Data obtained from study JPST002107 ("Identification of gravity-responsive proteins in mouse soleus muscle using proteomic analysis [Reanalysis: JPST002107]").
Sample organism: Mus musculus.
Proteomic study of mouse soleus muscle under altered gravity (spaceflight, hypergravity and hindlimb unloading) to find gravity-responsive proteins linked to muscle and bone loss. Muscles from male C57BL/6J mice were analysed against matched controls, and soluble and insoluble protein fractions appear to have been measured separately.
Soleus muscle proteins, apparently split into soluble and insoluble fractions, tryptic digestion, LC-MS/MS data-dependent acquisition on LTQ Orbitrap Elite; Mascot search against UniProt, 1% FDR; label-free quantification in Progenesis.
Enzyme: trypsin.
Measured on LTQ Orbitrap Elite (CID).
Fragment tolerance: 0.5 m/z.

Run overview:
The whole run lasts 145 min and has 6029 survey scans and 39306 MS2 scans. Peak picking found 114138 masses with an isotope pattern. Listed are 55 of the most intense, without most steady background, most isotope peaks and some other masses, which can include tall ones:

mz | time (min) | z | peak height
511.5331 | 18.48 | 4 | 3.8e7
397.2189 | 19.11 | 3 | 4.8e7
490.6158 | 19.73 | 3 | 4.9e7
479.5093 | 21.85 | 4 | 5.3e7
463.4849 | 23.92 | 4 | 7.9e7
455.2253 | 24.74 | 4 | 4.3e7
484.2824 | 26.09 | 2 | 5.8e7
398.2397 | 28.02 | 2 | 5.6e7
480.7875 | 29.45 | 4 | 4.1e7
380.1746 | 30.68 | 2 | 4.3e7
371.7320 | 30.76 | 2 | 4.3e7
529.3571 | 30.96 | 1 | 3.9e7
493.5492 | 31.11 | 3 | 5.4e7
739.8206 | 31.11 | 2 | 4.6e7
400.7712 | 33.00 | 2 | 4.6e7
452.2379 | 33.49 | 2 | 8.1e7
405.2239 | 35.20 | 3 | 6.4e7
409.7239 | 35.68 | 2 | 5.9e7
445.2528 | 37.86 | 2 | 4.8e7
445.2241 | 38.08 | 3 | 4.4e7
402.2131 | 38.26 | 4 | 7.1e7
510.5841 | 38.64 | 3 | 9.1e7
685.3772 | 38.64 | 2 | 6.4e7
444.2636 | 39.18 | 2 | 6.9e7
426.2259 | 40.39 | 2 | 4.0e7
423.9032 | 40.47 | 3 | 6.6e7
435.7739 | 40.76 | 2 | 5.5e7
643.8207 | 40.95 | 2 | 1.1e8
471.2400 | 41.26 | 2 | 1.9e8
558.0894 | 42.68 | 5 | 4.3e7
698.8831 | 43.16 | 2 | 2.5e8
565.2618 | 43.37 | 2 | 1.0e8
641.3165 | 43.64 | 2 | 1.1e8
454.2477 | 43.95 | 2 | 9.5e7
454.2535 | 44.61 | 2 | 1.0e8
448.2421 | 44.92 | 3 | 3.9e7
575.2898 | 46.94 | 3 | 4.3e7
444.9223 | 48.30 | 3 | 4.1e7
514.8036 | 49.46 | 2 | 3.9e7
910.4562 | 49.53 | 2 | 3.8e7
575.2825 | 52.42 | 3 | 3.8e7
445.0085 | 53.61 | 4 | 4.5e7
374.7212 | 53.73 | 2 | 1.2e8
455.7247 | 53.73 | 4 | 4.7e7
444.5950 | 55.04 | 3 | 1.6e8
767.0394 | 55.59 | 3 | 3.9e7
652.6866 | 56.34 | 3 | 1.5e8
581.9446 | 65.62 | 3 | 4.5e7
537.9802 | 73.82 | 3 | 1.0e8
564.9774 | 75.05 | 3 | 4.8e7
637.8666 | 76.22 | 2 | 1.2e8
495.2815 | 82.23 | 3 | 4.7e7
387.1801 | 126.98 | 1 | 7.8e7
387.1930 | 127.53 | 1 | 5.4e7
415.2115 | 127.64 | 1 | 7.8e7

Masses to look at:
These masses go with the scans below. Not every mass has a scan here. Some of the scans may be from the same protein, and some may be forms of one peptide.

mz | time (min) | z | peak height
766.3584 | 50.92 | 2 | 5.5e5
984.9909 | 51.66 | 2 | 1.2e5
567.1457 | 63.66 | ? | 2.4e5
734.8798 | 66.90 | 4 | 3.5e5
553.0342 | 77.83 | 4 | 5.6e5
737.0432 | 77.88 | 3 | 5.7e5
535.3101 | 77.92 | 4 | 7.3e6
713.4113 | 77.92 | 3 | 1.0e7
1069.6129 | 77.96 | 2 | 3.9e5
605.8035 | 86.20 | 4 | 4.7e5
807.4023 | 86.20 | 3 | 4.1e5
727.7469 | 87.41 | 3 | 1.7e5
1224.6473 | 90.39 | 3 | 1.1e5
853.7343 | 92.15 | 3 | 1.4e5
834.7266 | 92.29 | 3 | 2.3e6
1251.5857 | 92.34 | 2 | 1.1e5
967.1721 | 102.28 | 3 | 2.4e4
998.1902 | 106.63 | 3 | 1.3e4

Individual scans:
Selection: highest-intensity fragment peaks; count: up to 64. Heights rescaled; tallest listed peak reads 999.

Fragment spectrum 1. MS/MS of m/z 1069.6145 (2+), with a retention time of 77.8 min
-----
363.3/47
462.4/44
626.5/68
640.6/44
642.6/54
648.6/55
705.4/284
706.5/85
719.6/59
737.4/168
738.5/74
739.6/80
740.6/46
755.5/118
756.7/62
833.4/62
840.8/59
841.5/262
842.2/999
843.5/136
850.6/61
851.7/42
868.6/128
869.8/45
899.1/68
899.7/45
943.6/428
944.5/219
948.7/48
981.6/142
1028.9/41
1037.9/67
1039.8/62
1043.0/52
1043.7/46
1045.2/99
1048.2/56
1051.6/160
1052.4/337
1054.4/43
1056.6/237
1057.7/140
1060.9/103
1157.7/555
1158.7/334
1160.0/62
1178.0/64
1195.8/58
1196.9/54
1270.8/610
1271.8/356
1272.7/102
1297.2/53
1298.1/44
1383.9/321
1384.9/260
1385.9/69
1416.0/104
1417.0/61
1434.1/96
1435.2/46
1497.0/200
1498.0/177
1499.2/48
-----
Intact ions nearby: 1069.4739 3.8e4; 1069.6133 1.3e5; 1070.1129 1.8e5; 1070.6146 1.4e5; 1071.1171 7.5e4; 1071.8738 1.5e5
Possible sequences:
* ELVDGKLILTLTHGSVVSTR | 0.99
Protein: Fatty acid-binding protein, heart (Fabp3, P11404)
Peaks accounted for:
y3: 363.3
y4: 462.4
y7: 705.4
y9: 943.6
y10: 1056.6
y11: 1157.7
y12: 1270.8
y13: 1383.9
y14: 1497.0
y16 2+: 841.5
y17 2+: 899.1
y18 2+: 948.7
b7: 755.5
b8: 868.6
b9: 981.6
b11: 1195.8
b13: 1434.1
b7-H2O: 737.4
b8-H2O: 850.6
b13-H2O: 1416.0
prec-H2O 2+: 1060.9
y7 M+1: 706.5
b7 M+1: 756.7
b8 M+1: 869.8
y9 M+1: 944.5
y10 M+1: 1057.7
y11 M+1: 1158.7
b11 M+1: 1196.9
y12 M+1: 1271.8
y13 M+1: 1384.9
b13 M+1: 1435.2
y14 M+1: 1498.0

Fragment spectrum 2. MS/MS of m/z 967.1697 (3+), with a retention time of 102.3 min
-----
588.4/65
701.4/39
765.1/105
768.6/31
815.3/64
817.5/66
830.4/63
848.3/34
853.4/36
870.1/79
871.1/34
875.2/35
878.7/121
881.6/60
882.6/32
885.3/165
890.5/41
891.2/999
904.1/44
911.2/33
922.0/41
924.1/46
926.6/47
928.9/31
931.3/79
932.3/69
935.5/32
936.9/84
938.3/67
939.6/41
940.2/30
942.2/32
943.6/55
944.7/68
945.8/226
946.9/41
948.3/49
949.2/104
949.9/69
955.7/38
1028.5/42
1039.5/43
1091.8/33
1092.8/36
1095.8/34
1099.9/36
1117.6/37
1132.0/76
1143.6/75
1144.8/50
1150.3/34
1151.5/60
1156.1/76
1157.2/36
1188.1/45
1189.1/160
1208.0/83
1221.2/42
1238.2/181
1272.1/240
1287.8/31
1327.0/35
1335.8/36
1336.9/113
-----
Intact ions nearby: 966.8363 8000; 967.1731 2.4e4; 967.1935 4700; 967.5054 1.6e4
Possible sequences:
* DIQENDEEAVQVKEQSILELGSLLAK selected as M+1 | 0.85
* something unlisted | 0.15
Protein: 26S proteasome non-ATPase regulatory subunit 11 (Psmd11, Q8BG32)
Peaks accounted for:
y6: 588.4
y7: 701.4
y8: 830.4
y9: 943.6
y14 2+: 765.1
y20 2+: 1092.8
y21 2+: 1150.3
y23 2+: 1272.1
y24 2+: 1335.8
y24 3+: 891.2
y16 2+ or b15 2+: 878.7

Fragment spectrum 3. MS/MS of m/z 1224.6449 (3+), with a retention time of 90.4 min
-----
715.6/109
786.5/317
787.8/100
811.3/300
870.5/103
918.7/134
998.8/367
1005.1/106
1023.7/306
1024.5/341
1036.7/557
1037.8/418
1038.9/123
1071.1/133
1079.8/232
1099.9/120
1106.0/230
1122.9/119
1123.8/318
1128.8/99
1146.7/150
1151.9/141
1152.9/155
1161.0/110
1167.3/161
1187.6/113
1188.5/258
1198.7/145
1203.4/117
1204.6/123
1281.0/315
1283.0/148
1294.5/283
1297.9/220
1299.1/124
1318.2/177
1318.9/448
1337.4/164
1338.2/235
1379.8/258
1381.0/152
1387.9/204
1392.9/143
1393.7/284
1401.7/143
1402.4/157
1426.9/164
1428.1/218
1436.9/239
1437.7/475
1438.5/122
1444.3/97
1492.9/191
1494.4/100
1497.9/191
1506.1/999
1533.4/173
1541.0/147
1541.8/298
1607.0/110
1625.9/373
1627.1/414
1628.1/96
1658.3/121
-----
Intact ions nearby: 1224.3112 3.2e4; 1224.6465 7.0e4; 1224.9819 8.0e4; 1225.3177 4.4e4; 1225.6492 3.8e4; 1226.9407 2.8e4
Possible sequences:
* SSLATMAHAQSLVEAQPNVDKLVEDHLAVQSLIR selected as M+1 | 0.85
* something unlisted | 0.15
Protein: 2-oxoglutarate dehydrogenase complex component E1 (Ogdh, Q60597)
Peaks accounted for:
y6: 715.6
y7: 786.5
y9: 1036.7
y10: 1151.9
y11: 1281.0
y12: 1379.8
y13: 1492.9
y14 2+: 811.3
y18 2+: 1023.7
y24 2+: 1337.4
y25 2+: 1401.7
y26 2+: 1436.9
y28 2+: 1541.0
b9: 870.5
b10: 998.8
b12: 1198.7
b13: 1297.9
b14: 1426.9
b15: 1497.9
b16: 1625.9
b22 2+: 1146.7
b25 2+: 1318.2
b31-H2O 2+: 1627.1
y9 M+1: 1037.8
y12 M+1: 1381.0

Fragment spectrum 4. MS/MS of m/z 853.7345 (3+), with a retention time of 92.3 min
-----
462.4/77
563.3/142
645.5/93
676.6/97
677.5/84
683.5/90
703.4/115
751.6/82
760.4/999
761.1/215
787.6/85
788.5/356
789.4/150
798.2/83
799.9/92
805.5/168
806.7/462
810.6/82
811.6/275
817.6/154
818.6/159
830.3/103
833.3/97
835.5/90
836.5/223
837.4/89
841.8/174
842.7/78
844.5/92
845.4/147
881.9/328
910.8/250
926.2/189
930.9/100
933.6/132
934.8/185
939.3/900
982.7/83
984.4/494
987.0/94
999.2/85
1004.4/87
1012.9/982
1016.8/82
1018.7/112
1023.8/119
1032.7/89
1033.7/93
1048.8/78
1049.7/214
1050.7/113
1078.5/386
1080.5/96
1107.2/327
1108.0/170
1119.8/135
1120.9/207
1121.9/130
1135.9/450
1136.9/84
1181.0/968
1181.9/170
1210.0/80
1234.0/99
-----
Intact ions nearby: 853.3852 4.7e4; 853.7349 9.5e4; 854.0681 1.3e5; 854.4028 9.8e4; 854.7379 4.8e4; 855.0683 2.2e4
Possible sequences:
* AAFDMFDADGGGD(cam)ISVKELGTVMR | 0.25
* (cam)-AAFDMFDADGGGDISVKELGTVMR | 0.10
* something unlisted | 0.65
Protein: Troponin C, skeletal muscle (Tnnc2, P20801), if the peptide is right
Fragments explained for the leading candidate:
y5: 563.3
y7: 805.5
y8: 933.6
y9: 1032.7
y10: 1119.8
y14 2+: 760.4
y15 2+: 788.5
y17 2+: 881.9
y18 2+: 939.3
y19 2+: 1012.9
y21 2+: 1135.9
y22 3+: 806.7
y23 3+: 830.3
b7: 798.2
b9: 984.4
b19 2+: 999.2
y20 2+ or b21 2+: 1078.5

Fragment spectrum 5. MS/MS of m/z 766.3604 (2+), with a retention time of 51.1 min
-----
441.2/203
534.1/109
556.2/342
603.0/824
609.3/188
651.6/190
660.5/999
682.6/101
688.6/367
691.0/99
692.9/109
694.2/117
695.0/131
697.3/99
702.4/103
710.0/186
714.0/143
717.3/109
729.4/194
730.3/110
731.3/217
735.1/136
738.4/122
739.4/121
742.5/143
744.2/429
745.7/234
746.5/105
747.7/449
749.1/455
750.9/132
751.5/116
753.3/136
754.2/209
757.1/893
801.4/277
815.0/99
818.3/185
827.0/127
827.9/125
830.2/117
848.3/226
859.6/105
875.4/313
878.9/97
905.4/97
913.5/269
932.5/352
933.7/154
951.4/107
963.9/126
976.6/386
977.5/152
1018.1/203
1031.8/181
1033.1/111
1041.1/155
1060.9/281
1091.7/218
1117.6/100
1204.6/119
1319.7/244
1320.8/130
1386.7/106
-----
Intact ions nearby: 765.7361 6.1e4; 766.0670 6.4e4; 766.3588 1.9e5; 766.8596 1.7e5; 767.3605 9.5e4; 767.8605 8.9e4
Possible sequences:
* LVDSK(cam)NFDDYMK | 0.75
* something unlisted | 0.25
Protein: Fatty acid-binding protein, heart (Fabp3, P11404), if the peptide is right
Peaks accounted for:
y3: 441.2
y4: 556.2
y6: 818.3
y7: 932.5
y8: 1117.6
y9: 1204.6
y9 2+: 603.0
y10: 1319.7
y10 2+: 660.5
y11 2+: 710.0
b8: 976.6
b9: 1091.7
y6-NH3: 801.4
prec-H2O 2+: 757.1
b8 M+1: 977.5
y10 M+1: 1320.8

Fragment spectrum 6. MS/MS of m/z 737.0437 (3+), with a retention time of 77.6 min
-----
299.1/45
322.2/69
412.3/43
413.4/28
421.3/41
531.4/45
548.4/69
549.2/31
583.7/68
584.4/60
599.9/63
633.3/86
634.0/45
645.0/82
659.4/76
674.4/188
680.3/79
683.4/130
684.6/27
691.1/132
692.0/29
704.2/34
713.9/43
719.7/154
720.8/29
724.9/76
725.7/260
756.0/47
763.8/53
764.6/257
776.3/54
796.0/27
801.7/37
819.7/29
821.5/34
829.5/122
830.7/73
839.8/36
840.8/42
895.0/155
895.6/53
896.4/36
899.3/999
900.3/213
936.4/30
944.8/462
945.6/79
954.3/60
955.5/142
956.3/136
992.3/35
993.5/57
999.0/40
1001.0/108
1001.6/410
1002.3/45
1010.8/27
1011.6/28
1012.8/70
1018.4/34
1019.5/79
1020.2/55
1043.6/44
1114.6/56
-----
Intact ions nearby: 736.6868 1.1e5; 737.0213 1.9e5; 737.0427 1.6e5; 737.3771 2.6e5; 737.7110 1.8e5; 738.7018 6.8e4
Possible sequences:
* AHLVFDFHQAVDGLQEVQR | 0.99
Protein: Adenylosuccinate synthetase isozyme 1 (Adss1, P28650)
Peaks accounted for:
y4: 531.4
y5: 659.4
y7: 829.5
y9: 1043.6
y10: 1114.6
y14 2+: 821.5
y15 2+: 895.0
y16 2+: 944.8
y17 2+: 1001.0
b3: 322.2
b4: 421.3
b6: 683.4
b11 2+: 633.3
b12 2+: 691.1
b13 2+: 719.7
b6 M+1: 684.6

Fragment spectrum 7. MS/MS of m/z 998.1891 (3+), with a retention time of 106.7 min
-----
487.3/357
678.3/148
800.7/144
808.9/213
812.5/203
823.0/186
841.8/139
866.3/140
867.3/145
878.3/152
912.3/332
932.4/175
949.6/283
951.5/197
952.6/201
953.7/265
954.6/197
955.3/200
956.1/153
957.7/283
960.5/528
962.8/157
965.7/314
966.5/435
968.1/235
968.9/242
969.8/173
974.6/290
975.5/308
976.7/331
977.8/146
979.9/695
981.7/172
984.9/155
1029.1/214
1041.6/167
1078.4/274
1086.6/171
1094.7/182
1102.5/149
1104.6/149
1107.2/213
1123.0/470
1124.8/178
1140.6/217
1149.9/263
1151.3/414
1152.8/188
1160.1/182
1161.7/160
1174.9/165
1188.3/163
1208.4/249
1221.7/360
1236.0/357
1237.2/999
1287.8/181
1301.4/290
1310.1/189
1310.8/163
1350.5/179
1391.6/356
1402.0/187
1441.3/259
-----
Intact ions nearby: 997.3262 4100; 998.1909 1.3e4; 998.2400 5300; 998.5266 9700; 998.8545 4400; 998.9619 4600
Possible sequences:
* IPYFPANQEILQKVEVEYETLPGWK selected as M+1 | 0.50
* IPYFPAN(deam)QEILQKVEVEYETLPGWK | 0.25
* IPYFPANQ(deam)EILQKVEVEYETLPGWK | 0.05
* something unlisted | 0.20
Protein: Adenylosuccinate synthetase isozyme 1 (Adss1, P28650)
Fragments explained for the leading candidate:
y4: 487.3
y10: 1221.7
y11: 1350.5
y16 2+: 966.5
y21 2+: 1236.0
y22 2+: 1310.1
y23 2+: 1391.6
y24 3+: 960.5
y9-H2O: 1104.6
y7-H2O or b14-H2O 2+: 812.5

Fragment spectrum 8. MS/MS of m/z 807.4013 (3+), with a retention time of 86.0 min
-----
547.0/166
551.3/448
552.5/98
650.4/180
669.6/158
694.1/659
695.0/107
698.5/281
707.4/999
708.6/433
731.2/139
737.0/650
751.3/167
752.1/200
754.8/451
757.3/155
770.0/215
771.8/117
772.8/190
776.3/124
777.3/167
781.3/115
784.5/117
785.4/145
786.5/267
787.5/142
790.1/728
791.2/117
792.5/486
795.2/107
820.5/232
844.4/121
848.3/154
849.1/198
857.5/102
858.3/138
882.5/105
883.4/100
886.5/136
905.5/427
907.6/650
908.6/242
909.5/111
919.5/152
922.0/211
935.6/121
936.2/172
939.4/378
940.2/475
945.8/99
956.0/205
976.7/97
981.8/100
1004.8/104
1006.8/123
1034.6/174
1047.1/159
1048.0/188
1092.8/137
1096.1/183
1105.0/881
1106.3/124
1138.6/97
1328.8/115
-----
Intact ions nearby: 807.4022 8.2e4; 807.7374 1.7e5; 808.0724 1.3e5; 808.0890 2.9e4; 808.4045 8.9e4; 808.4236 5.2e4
Possible sequences:
* LVDSKNFDDYMK(cam)SLGVGFATR | 0.90
Protein: Fatty acid-binding protein, heart (Fabp3, P11404)
Peaks accounted for:
y5: 551.3
y6: 650.4
y7: 707.4
y8: 820.5
y9: 907.6
y10: 1092.8
y10 2+: 547.0
y12 2+: 694.1
y13 2+: 751.3
y15 2+: 882.5
y16 2+: 939.4
y18 2+: 1047.1
y19 2+: 1105.0
y19 3+: 737.0
b8: 919.5
b9: 1034.6
b11: 1328.8
b14 2+: 857.5
b16 2+: 935.6
b7-H2O: 786.5
y5 M+1: 552.5
b7-H2O M+1: 787.5
y9 M+1: 908.6

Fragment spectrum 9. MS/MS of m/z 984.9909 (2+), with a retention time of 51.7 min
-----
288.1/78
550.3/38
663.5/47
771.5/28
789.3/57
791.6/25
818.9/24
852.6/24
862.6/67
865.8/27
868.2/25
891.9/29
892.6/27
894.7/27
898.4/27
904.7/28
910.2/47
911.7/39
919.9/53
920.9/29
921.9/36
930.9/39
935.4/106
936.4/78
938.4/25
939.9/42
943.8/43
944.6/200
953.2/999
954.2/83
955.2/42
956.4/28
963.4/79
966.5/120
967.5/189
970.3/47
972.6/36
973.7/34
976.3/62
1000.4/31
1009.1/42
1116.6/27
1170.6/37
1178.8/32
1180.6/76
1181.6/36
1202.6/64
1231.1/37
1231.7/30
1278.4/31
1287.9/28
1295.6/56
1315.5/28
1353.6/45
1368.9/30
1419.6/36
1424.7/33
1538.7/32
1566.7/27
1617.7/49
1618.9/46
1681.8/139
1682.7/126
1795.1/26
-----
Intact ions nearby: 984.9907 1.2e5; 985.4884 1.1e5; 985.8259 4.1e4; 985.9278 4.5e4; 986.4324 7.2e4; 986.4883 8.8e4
Possible sequences:
* SSKELEDM(ox)NQKLFDLR | 0.99
Protein: Troponin I, fast skeletal muscle (Tnni2, P13412)
Peaks accounted for:
y2: 288.1
y4: 550.3
y5: 663.5
y6: 791.6
y9: 1180.6
y10: 1295.6
y11: 1424.7
b7: 789.3
b8: 936.4
b12: 1419.6
b13: 1566.7
b14: 1681.8
a13: 1538.7
y9 M+1: 1181.6
b14 M+1: 1682.7

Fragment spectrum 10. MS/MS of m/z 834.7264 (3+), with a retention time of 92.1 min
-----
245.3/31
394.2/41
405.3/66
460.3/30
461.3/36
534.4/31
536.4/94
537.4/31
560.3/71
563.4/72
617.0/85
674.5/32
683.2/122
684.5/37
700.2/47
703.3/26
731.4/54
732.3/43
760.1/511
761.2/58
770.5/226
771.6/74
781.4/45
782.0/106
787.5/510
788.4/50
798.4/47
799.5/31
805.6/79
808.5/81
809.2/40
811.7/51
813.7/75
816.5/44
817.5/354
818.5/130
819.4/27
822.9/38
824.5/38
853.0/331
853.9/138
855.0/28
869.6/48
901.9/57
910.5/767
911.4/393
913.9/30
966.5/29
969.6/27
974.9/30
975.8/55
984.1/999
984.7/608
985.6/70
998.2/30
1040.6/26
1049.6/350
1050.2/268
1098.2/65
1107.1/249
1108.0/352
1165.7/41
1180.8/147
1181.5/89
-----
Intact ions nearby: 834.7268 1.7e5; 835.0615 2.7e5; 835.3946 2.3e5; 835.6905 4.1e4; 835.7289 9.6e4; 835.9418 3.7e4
Possible sequences:
* AAFDMFDADGGGDISVKELGTVMR | 0.99
Protein: Troponin C, skeletal muscle (Tnnc2, P20801)
Peaks accounted for:
y5: 563.4
y7: 805.6
y11 2+: 617.0
y12 2+: 674.5
y15 2+: 760.1
y16 2+: 817.5
y17 2+: 853.0
y18 2+: 910.5
y19 2+: 984.1
y21 2+: 1107.1
y22 2+: 1180.8
b5: 536.4
b7: 798.4
b8: 869.6
y16-H2O 2+: 808.5
b9-H2O: 966.5
a7: 770.5
b6 or b14-H2O 2+: 683.2
y22 3+ or y7-H2O: 787.5
b21 2+ or y20 2+: 1049.6
b5 M+1: 537.4
b7 M+1: 799.5

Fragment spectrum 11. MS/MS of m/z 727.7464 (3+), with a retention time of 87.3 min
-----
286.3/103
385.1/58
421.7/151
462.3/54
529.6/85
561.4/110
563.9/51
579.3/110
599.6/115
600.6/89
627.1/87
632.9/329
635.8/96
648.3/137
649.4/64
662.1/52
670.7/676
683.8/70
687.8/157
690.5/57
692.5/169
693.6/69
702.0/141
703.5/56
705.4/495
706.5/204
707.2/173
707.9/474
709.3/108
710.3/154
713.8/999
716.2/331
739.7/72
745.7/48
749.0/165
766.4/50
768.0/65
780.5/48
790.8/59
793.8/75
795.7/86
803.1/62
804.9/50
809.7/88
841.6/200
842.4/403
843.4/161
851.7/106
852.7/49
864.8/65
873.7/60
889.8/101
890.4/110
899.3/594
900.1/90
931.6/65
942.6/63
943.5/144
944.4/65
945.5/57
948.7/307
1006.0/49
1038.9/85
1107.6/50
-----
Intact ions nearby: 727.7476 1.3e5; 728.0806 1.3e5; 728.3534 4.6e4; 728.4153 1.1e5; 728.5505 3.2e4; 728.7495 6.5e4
Compared with scan 1, the neutral mass is about 43.00 Da heavier. Shared peaks include scan 1's y4, y7, y9, y16 2+, y17 2+ and y18 2+.
Possible sequences:
* (carb)-ELVDGKLILTLTHGSVVSTR | 0.85
* something unlisted | 0.15
Protein: Fatty acid-binding protein, heart (Fabp3, P11404)
Peaks accounted for:
y4: 462.3
y5: 561.4
y6: 648.3
y7: 705.4
y8: 842.4
y8 2+: 421.7
y9: 943.5
y11 2+: 579.3
y12 2+: 635.8
y13 2+: 692.5
y14 2+: 749.0
y16 2+: 841.6
y17 2+: 899.3
y18 2+: 948.7
y18 3+: 632.9
b2: 286.3
b3: 385.1
b7-H2O: 780.5
b10-H2O: 1107.6
b16-H2O 2+: 851.7
b12 2+ or y19 3+: 670.7
y6 M+1: 649.4
y7 M+1: 706.5
y8 M+1: 843.4
y9 M+1: 944.4

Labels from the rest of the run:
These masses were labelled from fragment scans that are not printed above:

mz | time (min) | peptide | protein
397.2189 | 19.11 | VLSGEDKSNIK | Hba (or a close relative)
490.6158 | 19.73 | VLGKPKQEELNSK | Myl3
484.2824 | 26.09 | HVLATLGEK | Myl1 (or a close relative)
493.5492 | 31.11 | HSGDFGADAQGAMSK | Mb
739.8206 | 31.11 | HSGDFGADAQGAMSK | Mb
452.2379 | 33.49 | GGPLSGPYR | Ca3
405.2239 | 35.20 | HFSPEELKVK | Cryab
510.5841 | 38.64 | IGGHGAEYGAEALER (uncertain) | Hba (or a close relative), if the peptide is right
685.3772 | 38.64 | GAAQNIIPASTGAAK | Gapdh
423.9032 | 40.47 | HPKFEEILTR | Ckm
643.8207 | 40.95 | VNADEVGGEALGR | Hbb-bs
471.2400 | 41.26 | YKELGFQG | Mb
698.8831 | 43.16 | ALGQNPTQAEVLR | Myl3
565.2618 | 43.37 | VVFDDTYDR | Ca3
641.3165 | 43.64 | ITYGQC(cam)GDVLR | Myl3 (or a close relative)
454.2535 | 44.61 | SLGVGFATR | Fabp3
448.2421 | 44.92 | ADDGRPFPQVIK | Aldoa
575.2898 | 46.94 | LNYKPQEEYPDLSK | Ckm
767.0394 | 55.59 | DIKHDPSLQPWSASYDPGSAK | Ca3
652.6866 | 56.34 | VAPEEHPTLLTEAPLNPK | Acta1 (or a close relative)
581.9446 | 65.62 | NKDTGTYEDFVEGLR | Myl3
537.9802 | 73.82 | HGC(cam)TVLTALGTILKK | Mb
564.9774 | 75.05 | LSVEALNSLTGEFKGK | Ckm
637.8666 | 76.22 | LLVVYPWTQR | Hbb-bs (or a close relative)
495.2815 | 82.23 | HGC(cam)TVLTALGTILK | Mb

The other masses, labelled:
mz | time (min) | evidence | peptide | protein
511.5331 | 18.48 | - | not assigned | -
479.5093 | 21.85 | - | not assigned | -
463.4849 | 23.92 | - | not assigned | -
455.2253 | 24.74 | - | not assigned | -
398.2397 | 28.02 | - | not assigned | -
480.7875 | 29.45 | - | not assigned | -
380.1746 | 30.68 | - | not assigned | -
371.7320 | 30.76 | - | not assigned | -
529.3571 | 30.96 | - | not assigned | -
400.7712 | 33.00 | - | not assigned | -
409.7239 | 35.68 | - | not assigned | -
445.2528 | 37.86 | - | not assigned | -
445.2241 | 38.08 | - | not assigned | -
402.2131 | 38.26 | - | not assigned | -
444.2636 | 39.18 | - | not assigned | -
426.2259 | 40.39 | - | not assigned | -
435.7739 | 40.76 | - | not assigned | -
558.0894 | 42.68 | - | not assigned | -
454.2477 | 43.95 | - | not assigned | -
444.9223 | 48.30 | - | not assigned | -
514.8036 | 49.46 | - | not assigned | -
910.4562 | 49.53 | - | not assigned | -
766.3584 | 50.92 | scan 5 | LVDSK(cam)NFDDYMK (uncertain) | Fabp3, if the peptide is right
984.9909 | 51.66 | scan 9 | SSKELEDM(ox)NQKLFDLR | Tnni2
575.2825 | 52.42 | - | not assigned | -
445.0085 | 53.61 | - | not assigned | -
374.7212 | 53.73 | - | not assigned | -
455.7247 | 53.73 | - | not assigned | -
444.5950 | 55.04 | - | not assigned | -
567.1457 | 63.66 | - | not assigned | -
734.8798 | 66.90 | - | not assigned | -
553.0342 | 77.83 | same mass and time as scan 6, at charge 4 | AHLVFDFHQAVDGLQEVQR | Adss1
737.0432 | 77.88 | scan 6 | AHLVFDFHQAVDGLQEVQR | Adss1
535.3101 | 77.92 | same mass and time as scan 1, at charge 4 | ELVDGKLILTLTHGSVVSTR | Fabp3
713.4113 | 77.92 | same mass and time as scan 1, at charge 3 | ELVDGKLILTLTHGSVVSTR | Fabp3
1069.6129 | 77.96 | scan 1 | ELVDGKLILTLTHGSVVSTR | Fabp3
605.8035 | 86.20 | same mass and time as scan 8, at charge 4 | LVDSKNFDDYMK(cam)SLGVGFATR | Fabp3
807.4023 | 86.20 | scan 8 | LVDSKNFDDYMK(cam)SLGVGFATR | Fabp3
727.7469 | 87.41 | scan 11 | (carb)-ELVDGKLILTLTHGSVVSTR | Fabp3
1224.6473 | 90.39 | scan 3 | SSLATMAHAQSLVEAQPNVDKLVEDHLAVQSLIR selected as M+1 | Ogdh
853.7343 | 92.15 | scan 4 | AAFDMFDADGGGD(cam)ISVKELGTVMR (only a guess) | Tnnc2, if the peptide is right
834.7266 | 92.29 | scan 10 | AAFDMFDADGGGDISVKELGTVMR | Tnnc2
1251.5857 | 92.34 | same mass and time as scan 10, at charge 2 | AAFDMFDADGGGDISVKELGTVMR | Tnnc2
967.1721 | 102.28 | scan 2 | DIQENDEEAVQVKEQSILELGSLLAK selected as M+1 | Psmd11
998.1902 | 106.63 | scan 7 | IPYFPANQEILQKVEVEYETLPGWK selected as M+1 (modification uncertain) | Adss1
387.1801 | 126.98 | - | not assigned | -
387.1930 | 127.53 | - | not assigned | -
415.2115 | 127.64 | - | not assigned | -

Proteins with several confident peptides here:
- Scans 1, 8 and 11: 2 peptides of Fatty acid-binding protein, heart (Fabp3, P11404). These scans cover residues 11-31 and 108-127 of its 133 residues. Scan 5 may belong here too.
- Scans 6 and 7: 2 peptides of Adenylosuccinate synthetase isozyme 1 (Adss1, P28650). These scans cover residues 134-152 and 386-410 of its 457 residues.